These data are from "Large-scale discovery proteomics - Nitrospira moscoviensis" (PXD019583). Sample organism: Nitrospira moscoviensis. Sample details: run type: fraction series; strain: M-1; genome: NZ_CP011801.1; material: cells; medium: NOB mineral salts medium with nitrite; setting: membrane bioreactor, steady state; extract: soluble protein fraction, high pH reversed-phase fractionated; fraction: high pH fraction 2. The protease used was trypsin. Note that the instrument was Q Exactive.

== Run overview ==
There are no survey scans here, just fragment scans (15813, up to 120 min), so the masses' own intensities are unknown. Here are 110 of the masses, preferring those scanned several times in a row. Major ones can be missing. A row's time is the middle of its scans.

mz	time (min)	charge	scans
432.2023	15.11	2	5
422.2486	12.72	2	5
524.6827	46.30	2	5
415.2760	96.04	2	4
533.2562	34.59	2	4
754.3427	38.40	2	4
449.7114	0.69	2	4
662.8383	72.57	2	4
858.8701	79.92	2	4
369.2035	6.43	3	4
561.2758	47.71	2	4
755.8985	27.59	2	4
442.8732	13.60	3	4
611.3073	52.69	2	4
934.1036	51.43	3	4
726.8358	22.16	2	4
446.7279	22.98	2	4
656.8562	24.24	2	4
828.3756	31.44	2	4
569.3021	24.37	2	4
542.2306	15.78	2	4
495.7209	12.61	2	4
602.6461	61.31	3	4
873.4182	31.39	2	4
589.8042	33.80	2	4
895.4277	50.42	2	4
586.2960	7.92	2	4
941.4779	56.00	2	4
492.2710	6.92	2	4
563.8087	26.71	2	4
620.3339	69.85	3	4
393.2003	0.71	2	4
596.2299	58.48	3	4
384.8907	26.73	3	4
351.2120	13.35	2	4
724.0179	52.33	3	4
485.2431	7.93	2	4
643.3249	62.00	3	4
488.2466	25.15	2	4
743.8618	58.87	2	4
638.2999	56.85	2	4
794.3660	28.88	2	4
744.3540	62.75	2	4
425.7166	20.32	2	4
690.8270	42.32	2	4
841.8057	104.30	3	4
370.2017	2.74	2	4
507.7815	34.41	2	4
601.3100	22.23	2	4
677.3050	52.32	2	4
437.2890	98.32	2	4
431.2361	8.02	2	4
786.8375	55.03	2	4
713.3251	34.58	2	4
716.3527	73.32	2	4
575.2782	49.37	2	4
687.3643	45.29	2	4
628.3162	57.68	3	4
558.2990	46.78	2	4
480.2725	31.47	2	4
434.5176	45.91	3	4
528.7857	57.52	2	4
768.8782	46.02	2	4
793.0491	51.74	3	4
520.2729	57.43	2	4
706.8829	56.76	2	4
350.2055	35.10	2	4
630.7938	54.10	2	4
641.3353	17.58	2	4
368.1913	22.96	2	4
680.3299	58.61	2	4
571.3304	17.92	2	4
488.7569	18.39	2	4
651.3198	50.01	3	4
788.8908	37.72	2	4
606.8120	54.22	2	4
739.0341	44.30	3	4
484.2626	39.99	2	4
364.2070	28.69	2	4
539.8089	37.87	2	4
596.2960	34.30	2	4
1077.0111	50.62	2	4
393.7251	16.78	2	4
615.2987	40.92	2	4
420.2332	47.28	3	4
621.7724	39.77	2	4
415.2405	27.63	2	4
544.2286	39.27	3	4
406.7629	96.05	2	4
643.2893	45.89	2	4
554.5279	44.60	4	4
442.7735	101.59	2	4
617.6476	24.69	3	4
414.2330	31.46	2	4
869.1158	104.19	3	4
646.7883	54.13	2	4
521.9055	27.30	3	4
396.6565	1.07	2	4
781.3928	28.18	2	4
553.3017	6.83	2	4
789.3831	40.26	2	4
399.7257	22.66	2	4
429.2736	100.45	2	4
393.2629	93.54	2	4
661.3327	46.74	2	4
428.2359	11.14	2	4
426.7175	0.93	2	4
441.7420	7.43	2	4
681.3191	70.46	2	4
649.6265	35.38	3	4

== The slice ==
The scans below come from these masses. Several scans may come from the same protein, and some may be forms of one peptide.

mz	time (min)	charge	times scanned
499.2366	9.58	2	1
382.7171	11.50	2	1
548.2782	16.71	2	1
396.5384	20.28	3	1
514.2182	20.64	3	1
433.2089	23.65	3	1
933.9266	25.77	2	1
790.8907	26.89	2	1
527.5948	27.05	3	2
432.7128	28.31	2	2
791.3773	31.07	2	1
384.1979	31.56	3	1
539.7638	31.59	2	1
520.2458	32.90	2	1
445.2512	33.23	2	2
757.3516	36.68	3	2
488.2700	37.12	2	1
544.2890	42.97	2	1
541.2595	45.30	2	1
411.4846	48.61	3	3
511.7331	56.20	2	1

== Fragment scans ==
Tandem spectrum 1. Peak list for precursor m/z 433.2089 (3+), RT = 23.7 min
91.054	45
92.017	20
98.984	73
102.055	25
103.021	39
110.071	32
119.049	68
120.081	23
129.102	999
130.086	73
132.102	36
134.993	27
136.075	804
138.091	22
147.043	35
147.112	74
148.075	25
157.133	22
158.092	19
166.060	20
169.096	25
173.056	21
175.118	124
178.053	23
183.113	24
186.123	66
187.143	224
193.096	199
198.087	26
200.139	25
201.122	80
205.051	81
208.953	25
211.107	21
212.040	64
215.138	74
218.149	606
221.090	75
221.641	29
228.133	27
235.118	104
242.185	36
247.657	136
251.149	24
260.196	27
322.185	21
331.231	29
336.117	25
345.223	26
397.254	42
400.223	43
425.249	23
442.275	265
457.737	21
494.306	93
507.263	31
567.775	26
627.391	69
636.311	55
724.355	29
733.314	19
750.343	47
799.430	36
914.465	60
What it could be:
1. YGYDGDGKPAVR (99%)
Source protein: Teneurin NHL domain-containing protein (NITMOv2_3618, A0A0K2GGC8)
Assigned peaks:
immonium Y	136.075
y1-NH3	158.092
y1	175.118
a2	193.096
b2	221.090
y4(2+)	221.641
int. GYD	336.117
y3	345.223
y8(2+)	400.223
y4-NH3	425.249
y4	442.275
y9(2+)	457.737
y11(2+)	567.775
y6	627.391
y9	914.465

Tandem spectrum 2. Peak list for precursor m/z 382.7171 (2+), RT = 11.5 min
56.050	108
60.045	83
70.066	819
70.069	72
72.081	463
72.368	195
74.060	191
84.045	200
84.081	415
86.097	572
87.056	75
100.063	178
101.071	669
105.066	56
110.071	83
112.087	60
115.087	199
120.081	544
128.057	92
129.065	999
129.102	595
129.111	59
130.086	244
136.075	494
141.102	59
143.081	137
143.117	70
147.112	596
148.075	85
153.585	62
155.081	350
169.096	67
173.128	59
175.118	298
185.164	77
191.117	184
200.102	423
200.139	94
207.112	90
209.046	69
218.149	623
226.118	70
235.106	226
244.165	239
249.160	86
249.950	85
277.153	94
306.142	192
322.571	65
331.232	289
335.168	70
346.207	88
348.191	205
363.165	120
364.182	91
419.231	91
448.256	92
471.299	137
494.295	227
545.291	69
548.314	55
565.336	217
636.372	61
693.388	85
What it could be:
1. AGAAYLAK (99%)
Source protein: Peptidyl-prolyl cis-trans isomerase (fkpA, A0A0K2GB55)
Assigned peaks:
immonium K-NH3	84.081
immonium L/I	86.097
a2	101.071
int. AA-CO	115.087
b2	129.065
y1-H2O	129.102
y1-NH3	130.086
immonium Y	136.075
int. AA	143.081
y1	147.112
b3	200.102
y2-H2O	200.139
int. AY-CO	207.112
y2	218.149
int. AY	235.106
int. YL-CO	249.160
int. YL	277.153
int. AAY	306.142
y3	331.232
int. AYL	348.191
int. GAAY	363.165
y4	494.295
y5	565.336
y6	636.372
y7	693.388

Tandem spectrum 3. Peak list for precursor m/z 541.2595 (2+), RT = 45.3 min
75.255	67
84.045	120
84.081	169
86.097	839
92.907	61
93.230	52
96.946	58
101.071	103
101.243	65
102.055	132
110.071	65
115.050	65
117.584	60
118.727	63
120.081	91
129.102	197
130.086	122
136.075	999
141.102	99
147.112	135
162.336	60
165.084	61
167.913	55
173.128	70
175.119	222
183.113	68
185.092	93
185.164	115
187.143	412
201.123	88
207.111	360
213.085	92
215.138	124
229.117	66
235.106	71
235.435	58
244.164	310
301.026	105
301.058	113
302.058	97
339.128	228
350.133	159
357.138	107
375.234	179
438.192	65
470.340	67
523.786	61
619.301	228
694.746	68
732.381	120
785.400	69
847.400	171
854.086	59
What it could be:
1. YADIEDLSR (98%)
Source protein: Putative 37.6 kDa protein in cld 5'region (NITMOv2_4523, A0A0K2GJV1)
Assigned peaks:
immonium E-H2O	84.045
immonium L/I	86.097
immonium E	102.055
immonium Y	136.075
int. LS-CO	173.128
y1	175.119
int. LS-H2O	183.113
int. LS	201.123
a2	207.111
int. DI	229.117
b2	235.106
b3	350.133
y3	375.234
y5	619.301
y6	732.381
y7	847.400

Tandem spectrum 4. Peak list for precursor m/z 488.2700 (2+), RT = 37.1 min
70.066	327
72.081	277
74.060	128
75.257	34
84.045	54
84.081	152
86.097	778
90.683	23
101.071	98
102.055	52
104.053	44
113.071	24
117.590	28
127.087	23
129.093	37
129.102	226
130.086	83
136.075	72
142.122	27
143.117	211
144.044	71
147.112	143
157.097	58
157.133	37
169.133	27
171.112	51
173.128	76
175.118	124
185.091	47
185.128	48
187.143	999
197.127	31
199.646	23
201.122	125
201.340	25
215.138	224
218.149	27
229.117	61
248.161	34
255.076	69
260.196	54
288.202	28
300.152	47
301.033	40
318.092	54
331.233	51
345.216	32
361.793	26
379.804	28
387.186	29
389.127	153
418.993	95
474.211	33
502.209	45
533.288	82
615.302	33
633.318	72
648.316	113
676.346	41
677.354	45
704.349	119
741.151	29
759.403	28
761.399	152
What it could be:
1. TLIDSDAIK (99%)
Source protein: Radical SAM (Modular protein) (NITMOv2_0404, A0A0K2G7C9)
Assigned peaks:
a1	74.060
immonium K-NH3	84.081
immonium L/I	86.097
y1-H2O	129.102
y1-NH3	130.086
y1	147.112
int. AI-CO	157.133
int. AI	185.128
a2	187.143
b2-H2O	197.127
int. ID-CO	201.122
b2	215.138
int. ID	229.117
y2	260.196
int. DAI	300.152
int. DSD	318.092
y3	331.233
int. SDAI	387.186
int. DSDA	389.127
y5	533.288
y6	648.316
y7	761.399

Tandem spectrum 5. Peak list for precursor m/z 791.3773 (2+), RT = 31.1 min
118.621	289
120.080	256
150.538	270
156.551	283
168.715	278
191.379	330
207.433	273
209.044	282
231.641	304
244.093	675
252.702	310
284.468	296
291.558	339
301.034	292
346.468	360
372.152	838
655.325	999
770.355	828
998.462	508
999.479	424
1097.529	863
What it could be:
1. DQQLVEVN(deam)SAHGAGR (90%)
Source protein: NADH-quinone oxidoreductase (nuoG, A0A0K2G7Z6)
Assigned peaks:
b2	244.093
b3	372.152
y7	655.325
y8	770.355
y10	998.462
y11	1097.529

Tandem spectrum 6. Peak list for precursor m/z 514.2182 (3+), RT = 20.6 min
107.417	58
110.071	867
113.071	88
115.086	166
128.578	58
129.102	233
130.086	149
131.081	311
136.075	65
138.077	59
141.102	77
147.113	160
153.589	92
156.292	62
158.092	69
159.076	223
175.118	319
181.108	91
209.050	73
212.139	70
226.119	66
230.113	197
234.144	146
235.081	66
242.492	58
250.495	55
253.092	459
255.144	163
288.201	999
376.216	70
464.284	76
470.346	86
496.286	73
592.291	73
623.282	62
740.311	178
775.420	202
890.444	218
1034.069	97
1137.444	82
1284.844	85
What it could be: no peptide assigned

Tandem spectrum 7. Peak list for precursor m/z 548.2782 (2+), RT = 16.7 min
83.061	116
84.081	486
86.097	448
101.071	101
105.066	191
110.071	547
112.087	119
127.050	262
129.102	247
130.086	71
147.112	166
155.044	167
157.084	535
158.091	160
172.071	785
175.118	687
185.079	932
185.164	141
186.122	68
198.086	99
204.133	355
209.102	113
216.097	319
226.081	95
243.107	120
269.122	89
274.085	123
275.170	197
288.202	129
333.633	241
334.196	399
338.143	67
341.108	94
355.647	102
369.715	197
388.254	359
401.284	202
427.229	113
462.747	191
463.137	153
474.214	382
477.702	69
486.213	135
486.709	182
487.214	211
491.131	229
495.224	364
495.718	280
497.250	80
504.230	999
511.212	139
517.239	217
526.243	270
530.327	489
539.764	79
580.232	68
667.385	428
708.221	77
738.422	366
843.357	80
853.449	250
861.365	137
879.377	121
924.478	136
What it could be:
1. GNADAHEILR (99%)
Source protein: Polymerase nucleotidyl transferase domain-containing protein (NITMOv2_1696, A0A0K2GAX1)
Assigned peaks:
immonium L/I	86.097
immonium H	110.071
immonium R-NH3	112.087
b2-NH3	155.044
y1-NH3	158.091
b2	172.071
y1	175.118
b3-NH3	226.081
b3	243.107
y2	288.202
y5(2+)	334.196
int. AHE	338.143
b4-NH3	341.108
y6(2+)	369.715
y3	401.284
y7(2+)	427.229
y8(2+)	462.747
y4	530.327
prec-NH3(2+)	539.764
y5	667.385
y6	738.422
y7	853.449
y8	924.478

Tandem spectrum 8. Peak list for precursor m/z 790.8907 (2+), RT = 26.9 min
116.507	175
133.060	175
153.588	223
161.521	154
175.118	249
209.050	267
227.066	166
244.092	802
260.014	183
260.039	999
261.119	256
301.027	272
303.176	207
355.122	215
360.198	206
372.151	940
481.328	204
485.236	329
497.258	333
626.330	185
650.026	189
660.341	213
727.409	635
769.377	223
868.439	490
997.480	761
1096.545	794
Against scan 5, this peptide measures about 0.97 Da lighter. The peaks in common include that scan's b2 and b3. Shifted by that mass: scan 5's y8 to 769.377, y10 to 997.480, y11 to 1096.545.
What it could be:
1. DQQLVEVNSAHGAGR (99%)
Source protein: NADH-quinone oxidoreductase (nuoG, A0A0K2G7Z6)
Assigned peaks:
y1	175.118
b2-NH3	227.066
b2	244.092
y3	303.176
b3-NH3	355.122
y4	360.198
b3	372.151
b4	485.236
y5	497.258
y13-H2O(2+)	660.341
y8	769.377
y9	868.439
y10	997.480
y11	1096.545

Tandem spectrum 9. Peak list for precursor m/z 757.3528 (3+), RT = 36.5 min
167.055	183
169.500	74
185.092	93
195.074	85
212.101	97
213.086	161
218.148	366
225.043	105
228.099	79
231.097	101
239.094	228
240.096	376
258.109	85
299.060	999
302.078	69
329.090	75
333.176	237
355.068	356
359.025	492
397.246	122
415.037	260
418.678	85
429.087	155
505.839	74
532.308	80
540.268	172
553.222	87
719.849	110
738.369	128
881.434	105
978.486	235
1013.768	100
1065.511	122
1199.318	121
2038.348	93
What it could be:
1. EQETTEIGSTQSPSFDEQKK with an M+1 precursor (90%)
Source protein: Uncharacterized protein (NITMOv2_1129, A0A0K2G9E6)
Assigned peaks:
b2-H2O	240.096
b2	258.109
y4	532.308
y13(2+)	719.849
y7	881.434
y8	978.486
y9	1065.511

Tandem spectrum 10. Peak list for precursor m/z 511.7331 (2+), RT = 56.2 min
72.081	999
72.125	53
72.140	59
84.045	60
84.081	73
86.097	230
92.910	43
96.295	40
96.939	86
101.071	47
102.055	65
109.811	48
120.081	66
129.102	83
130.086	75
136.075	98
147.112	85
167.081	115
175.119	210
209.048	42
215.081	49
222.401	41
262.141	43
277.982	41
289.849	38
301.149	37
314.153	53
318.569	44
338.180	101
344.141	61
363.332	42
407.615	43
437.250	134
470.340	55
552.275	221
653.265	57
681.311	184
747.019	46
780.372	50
What it could be:
1. (pyro)-QMVEDVYR (99%)
Source protein: RNA polymerase subunit sigma-24 (NITMOv2_0454, A0A0K2G7H5)
Assigned peaks:
immonium V	72.081
a1	84.045
immonium Q	101.071
immonium E	102.055
immonium Y	136.075
y1	175.119
a2	215.081
a3	314.153
y2	338.180
int. VED	344.141
y3	437.250
y4	552.275
y5	681.311

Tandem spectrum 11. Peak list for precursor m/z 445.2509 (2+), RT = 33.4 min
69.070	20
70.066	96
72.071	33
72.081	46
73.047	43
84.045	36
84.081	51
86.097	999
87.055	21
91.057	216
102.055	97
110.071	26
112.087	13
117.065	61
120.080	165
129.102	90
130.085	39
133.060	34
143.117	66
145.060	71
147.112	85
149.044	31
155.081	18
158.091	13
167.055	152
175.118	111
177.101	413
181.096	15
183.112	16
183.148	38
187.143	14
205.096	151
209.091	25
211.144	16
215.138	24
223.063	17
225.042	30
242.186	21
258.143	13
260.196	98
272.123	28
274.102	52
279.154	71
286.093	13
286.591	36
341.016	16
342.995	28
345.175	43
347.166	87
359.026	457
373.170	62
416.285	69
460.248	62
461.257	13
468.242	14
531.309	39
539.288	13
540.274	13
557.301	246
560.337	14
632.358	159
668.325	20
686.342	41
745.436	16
What it could be:
1. SGITDGVLK (99%)
Source protein: Peptidyl-prolyl cis-trans isomerase (fkpA, A0A0K2GB55)
Assigned peaks:
immonium V	72.081
immonium K-NH3	84.081
immonium L/I	86.097
a2	117.065
y1-H2O	129.102
y1-NH3	130.085
b2	145.060
y1	147.112
y2-H2O	242.186
b3	258.143
y2	260.196
int. DGV	272.123
int. TDG	274.102
int. TDGV	373.170
y4	416.285
y5	531.309
y6	632.358
y7	745.436

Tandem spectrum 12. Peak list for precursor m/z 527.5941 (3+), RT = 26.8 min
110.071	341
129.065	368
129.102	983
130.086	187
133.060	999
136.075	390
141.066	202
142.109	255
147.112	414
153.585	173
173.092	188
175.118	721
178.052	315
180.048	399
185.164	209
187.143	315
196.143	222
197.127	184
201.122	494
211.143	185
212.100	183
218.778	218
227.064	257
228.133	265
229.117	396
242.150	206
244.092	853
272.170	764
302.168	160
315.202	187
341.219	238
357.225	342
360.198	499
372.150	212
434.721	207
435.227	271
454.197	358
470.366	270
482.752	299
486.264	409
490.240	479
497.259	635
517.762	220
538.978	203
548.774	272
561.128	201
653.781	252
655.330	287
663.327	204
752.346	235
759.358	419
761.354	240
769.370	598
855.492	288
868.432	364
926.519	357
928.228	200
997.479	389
The same neutral mass as scan 8, in a different charge state and at about the same time. Shared peaks include that scan's b2, b3, y1, y4, y5, y8, y9 and y10.
What it could be:
1. DQQLVEVNSAHGAGR (99%)
Source protein: NADH-quinone oxidoreductase (nuoG, A0A0K2G7Z6)
Assigned peaks:
immonium H	110.071
y1	175.118
b2-NH3	227.064
b2	244.092
int. QLV	341.219
y4	360.198
b3	372.150
y9(2+)	434.721
y10-H2O(2+)	490.240
y5	497.259
y11(2+)	548.774
y7	655.330
y8-NH3	752.346
y8	769.370
y9	868.432
y10	997.479

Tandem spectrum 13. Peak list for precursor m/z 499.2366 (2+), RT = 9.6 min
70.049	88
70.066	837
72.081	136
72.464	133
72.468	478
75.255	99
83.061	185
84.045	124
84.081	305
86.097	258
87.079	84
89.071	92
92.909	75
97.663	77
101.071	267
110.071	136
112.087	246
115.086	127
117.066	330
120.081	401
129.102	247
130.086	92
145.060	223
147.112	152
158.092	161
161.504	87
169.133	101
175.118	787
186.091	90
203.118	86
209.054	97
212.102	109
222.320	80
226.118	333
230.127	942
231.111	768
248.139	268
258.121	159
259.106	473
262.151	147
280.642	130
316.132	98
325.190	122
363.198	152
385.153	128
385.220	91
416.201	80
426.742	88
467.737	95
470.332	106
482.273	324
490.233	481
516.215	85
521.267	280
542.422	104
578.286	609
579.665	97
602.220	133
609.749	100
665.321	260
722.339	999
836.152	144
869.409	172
What it could be:
1. QFGSGGTTSR (99%)
Source protein: Oxygen sensor histidine kinase NreB (NITMOv2_2759, A0A0K2GE79)
Assigned peaks:
immonium Q-NH3	84.045
a1	101.071
immonium R-NH3	112.087
int. GS-CO	117.066
immonium F	120.081
int. GS	145.060
y1-NH3	158.092
y1	175.118
a2	248.139
b2-H2O	258.121
b2-NH3	259.106
y2	262.151
y6-H2O(2+)	280.642
b3-NH3	316.132
y3	363.198
prec-H2O(2+)	490.233
b6-H2O	516.215
y5	521.267
y6	578.286
y7	665.321
y8	722.339
y9	869.409

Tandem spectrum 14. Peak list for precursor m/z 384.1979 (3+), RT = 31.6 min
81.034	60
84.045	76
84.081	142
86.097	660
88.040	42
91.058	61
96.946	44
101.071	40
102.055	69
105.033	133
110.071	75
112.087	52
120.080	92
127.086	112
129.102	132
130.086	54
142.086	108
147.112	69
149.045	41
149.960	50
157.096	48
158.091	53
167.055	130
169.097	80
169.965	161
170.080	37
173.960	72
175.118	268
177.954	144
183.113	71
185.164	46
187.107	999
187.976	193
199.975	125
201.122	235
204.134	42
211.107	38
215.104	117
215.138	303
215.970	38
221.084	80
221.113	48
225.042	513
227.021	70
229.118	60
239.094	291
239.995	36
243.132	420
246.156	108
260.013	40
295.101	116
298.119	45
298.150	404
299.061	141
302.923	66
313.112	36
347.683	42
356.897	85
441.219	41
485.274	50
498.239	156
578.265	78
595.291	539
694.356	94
What it could be:
1. DVLEVPGHER (99%)
Source protein: Uncharacterized protein (NITMOv2_1129, A0A0K2G9E6)
Assigned peaks:
immonium E-H2O	84.045
immonium L/I	86.097
a1	88.040
immonium E	102.055
immonium H	110.071
immonium R-NH3	112.087
y1-NH3	158.091
y1	175.118
a2	187.107
int. EV-CO	201.122
int. EV-H2O	211.107
b2	215.104
int. LE-CO	215.138
y3(2+)	221.113
int. EV	229.118
int. LE	243.132
y5(2+)	298.150
y6(2+)	347.683
y3	441.219
y4	498.239
y5-NH3	578.265
y5	595.291
y6	694.356

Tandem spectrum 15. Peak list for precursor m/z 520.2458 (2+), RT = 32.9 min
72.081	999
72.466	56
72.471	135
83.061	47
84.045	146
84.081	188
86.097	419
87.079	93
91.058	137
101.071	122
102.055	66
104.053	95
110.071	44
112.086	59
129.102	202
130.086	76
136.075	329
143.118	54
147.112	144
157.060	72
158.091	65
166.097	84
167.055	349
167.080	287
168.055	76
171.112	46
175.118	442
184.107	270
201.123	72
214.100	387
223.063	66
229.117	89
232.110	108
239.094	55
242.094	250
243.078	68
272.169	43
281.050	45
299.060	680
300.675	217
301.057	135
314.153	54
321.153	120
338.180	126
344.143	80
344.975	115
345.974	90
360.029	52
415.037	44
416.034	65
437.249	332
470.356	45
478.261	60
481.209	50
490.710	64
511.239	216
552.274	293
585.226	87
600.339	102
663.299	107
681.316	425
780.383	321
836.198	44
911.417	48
Compared with scan 10, the neutral mass is about 17.03 Da heavier. Shared peaks include that scan's y1, y2, y3, y4 and y5.
What it could be:
1. QMVEDVYR (99%)
Source protein: RNA polymerase subunit sigma-24 (NITMOv2_0454, A0A0K2G7H5)
Assigned peaks:
immonium V	72.081
immonium E-H2O	84.045
a1	101.071
immonium E	102.055
immonium M	104.053
immonium R-NH3	112.086
immonium Y	136.075
y1-NH3	158.091
y1	175.118
int. VE-CO	201.123
int. VE	229.117
a2	232.110
b2-H2O	242.094
b2-NH3	243.078
y2-NH3	321.153
y2	338.180
int. VED	344.143
y3	437.249
prec-H2O(2+)	511.239
y4	552.274
b5-H2O	585.226
y5-H2O	663.299
y5	681.316
y6	780.383
y7	911.417

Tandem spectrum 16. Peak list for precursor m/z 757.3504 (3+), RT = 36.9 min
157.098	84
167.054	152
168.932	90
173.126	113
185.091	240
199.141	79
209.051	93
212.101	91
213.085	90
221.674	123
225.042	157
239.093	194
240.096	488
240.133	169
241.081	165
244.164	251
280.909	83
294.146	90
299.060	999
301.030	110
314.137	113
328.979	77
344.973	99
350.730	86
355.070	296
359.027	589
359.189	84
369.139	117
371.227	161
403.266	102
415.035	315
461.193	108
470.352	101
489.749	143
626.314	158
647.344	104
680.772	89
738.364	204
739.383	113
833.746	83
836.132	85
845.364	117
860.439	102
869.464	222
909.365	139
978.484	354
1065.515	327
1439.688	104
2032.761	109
What it could be:
1. EQETTEIGSTQSPSFDEQKK with an M+1 precursor (60%)
Source protein: Uncharacterized protein (NITMOv2_1129, A0A0K2G9E6), if the peptide is right
Assigned peaks:
b2-H2O	240.096
b2-NH3	241.081
int. IGST	359.189
b3-H2O	369.139
y3	403.266
y8(2+)	489.749
y5	647.344
y8	978.484
y9	1065.515

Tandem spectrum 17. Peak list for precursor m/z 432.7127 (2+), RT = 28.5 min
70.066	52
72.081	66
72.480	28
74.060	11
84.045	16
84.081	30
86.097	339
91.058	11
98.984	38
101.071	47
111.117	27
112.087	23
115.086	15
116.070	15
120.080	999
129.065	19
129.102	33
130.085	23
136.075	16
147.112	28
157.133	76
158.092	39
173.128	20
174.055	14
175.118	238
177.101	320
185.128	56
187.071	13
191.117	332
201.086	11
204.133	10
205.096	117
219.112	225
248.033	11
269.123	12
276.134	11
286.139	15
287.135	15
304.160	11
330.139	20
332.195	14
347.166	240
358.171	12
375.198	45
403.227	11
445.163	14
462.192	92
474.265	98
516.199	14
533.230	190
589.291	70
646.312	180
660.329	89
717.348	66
What it could be:
1. FALADGDR (99%)
Source protein: NADH-quinone oxidoreductase (nuoG, A0A0K2G7Z6)
Assigned peaks:
immonium L/I	86.097
immonium R-NH3	112.087
immonium F	120.080
int. AL-CO	157.133
y1-NH3	158.092
y1	175.118
int. AL	185.128
int. AD	187.071
a2	191.117
b2	219.112
y3-NH3	330.139
b3	332.195
y3	347.166
y4-NH3	445.163
y4	462.192
y5-NH3	516.199
y5	533.230
y6	646.312
y7	717.348

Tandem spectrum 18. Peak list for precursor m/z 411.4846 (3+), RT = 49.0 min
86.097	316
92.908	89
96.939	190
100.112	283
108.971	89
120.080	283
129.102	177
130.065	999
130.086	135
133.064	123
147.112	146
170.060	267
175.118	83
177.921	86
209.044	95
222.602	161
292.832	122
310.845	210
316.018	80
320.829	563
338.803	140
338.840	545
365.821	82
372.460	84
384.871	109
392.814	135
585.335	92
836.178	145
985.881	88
What it could be: not identified

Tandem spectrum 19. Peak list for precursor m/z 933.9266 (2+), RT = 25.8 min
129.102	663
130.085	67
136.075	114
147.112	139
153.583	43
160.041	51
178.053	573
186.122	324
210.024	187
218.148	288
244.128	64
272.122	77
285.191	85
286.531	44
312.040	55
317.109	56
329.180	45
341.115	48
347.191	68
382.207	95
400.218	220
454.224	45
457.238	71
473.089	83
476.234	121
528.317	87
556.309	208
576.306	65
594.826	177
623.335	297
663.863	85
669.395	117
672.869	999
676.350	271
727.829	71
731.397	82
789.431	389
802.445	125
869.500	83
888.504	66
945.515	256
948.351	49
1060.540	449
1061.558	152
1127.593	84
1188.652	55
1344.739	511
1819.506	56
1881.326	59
What it could be: no peptide assigned

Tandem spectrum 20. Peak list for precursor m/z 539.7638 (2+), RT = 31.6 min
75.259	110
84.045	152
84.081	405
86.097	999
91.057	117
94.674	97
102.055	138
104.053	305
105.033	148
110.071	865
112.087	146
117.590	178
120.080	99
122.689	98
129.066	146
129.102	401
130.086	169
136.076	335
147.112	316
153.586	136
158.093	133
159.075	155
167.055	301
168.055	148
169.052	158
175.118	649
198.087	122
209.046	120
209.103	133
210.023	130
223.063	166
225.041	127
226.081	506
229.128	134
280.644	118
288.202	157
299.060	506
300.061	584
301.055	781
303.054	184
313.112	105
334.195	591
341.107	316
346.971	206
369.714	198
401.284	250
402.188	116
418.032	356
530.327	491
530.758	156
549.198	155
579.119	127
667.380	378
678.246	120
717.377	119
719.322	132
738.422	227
Relative to scan 7, the neutral mass is about 17.03 Da lighter. Shared peaks include scan 7's y1, y2, y3, y4, y5, y5(2+), y6 and y6(2+). Shifted by that mass: that scan's b3 to 226.081.
What it could be:
1. GN(-nh3)ADAHEILR (70%)
Source protein: Polymerase nucleotidyl transferase domain-containing protein (NITMOv2_1696, A0A0K2GAX1), if the peptide is right
Assigned peaks:
immonium E-H2O	84.045
immonium L/I	86.097
immonium E	102.055
immonium H	110.071
immonium R-NH3	112.087
y1-NH3	158.093
y1	175.118
a3	198.087
int. AH	209.103
b3	226.081
y2	288.202
a4	313.112
y5(2+)	334.195
b4	341.107
y6(2+)	369.714
y3	401.284
y4	530.327
prec-H2O(2+)	530.758
b6	549.198
y5	667.380
b7	678.246
y6	738.422

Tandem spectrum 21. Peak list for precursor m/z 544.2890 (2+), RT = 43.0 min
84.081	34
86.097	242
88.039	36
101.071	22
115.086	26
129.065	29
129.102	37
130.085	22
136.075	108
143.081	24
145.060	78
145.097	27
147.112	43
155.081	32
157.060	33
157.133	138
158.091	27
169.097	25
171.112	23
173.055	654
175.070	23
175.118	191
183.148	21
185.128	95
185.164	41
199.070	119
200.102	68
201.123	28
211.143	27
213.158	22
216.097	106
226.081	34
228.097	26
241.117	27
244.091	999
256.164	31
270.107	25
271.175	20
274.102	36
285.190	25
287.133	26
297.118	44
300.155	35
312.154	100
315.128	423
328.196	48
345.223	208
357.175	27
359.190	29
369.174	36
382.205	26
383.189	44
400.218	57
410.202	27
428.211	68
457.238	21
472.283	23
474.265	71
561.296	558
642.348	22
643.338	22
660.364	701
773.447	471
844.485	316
What it could be:
1. DGAALVSEGIR (99%)
Source protein: DUF5667 domain-containing protein (NITMOv2_1023, A0A0K2G948)
Assigned peaks:
immonium L/I	86.097
a1	88.039
int. GA-CO	101.071
int. AA-CO	115.086
int. GA	129.065
int. AA	143.081
a2	145.060
int. AL-CO	157.133
y1-NH3	158.091
int. GI	171.112
b2	173.055
y1	175.118
int. AL	185.128
int. LV-CO	185.164
int. GAA	200.102
int. LV	213.158
a3	216.097
b3-H2O	226.081
b3	244.091
int. AAL	256.164
y2-NH3	271.175
int. SEG	274.102
a4	287.133
b4-H2O	297.118
int. EGI	300.155
b4	315.128
y3-NH3	328.196
y3	345.223
a5	400.218
b5-H2O	410.202
b5	428.211
y4-NH3	457.238
y4	474.265
y5	561.296
y6-H2O	642.348
y6-NH3	643.338
y6	660.364
y7	773.447
y8	844.485

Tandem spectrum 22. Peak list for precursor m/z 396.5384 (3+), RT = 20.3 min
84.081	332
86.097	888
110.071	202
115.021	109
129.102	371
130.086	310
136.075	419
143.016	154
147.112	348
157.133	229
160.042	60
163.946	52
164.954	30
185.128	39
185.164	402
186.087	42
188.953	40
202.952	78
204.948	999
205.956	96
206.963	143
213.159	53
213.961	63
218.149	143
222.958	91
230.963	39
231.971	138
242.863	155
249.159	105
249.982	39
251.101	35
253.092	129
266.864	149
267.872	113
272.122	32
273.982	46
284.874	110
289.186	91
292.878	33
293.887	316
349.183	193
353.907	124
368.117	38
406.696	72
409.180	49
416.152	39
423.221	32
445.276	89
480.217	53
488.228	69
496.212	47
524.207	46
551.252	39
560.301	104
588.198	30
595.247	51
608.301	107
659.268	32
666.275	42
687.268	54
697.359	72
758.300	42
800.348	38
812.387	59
What it could be:
1. VLYDHDGVAAK (99%)
Source protein: Polymerase nucleotidyl transferase domain-containing protein (NITMOv2_1696, A0A0K2GAX1)
Assigned peaks:
immonium K-NH3	84.081
immonium L/I	86.097
immonium H	110.071
y1-H2O	129.102
y1-NH3	130.086
immonium Y	136.075
y1	147.112
a2	185.164
b2	213.159
y2	218.149
int. DH	253.092
int. DGV	272.122
y3	289.186
y7(2+)	349.183
int. DHD	368.117
y8(2+)	406.696
int. HDGV	409.180
int. YDH	416.152
y5	445.276
y9(2+)	488.228
y6	560.301
y7	697.359
b7	800.348
y8	812.387

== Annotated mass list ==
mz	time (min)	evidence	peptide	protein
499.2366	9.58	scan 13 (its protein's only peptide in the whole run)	QFGSGGTTSR	Oxygen sensor histidine kinase NreB (A0A0K2GE79) (rests on one peptide)
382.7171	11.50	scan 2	AGAAYLAK	fkpA
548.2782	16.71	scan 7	GNADAHEILR	Polymerase nucleotidyl transferase domain-containing protein (A0A0K2GAX1)
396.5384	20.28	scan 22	VLYDHDGVAAK	Polymerase nucleotidyl transferase domain-containing protein (A0A0K2GAX1)
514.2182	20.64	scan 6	not assigned	-
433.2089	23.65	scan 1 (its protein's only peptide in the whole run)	YGYDGDGKPAVR	Teneurin NHL domain-containing protein (A0A0K2GGC8) (rests on one peptide)
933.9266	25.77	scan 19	not assigned	-
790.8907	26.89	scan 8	DQQLVEVNSAHGAGR	nuoG
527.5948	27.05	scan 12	DQQLVEVNSAHGAGR	nuoG
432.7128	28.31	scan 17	FALADGDR	nuoG
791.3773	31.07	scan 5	DQQLVEVN(deam)SAHGAGR	nuoG
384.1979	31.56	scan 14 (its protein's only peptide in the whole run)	DVLEVPGHER	Uncharacterized protein (A0A0K2G9E6) (rests on one peptide)
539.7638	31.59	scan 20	GN(-nh3)ADAHEILR (uncertain)	Polymerase nucleotidyl transferase domain-containing protein (A0A0K2GAX1), if the peptide is right
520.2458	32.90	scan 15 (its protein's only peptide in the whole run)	QMVEDVYR	RNA polymerase subunit sigma-24 (A0A0K2G7H5) (rests on one peptide)
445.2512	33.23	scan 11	SGITDGVLK	fkpA
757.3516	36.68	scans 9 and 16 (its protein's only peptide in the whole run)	EQETTEIGSTQSPSFDEQKK with an M+1 precursor	Uncharacterized protein (A0A0K2G9E6) (rests on one peptide)
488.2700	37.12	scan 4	TLIDSDAIK	Radical SAM (Modular protein) (A0A0K2G7C9)
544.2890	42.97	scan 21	DGAALVSEGIR	DUF5667 domain-containing protein (A0A0K2G948)
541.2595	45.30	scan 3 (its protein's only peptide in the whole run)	YADIEDLSR	Putative 37.6 kDa protein in cld 5'region (A0A0K2GJV1) (rests on one peptide)
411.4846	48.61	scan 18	not assigned	-
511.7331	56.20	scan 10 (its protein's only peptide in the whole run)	(pyro)-QMVEDVYR	RNA polymerase subunit sigma-24 (A0A0K2G7H5) (rests on one peptide)

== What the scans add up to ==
- Scans 2 and 11: 2 peptides of Peptidyl-prolyl cis-trans isomerase (fkpA, A0A0K2GB55). These scans cover residues 60-68 and 100-107 of its 226 residues.
- Scans 5, 8, 12 and 17: 2 peptides of NADH-quinone oxidoreductase (nuoG, A0A0K2G7Z6). These scans cover residues 242-256 and 817-824 of its 887 residues.
- Scans 7 and 22: 2 peptides of Polymerase nucleotidyl transferase domain-containing protein (NITMOv2_1696, A0A0K2GAX1). These scans cover residues 83-92 and 127-137 of its 260 residues. Scan 20 may belong here too.
- Scans 9 and 14: 2 peptides of Uncharacterized protein (NITMOv2_1129, A0A0K2G9E6). These scans cover residues 38-57 and 144-153 of its 211 residues. Scan 16 may belong here too.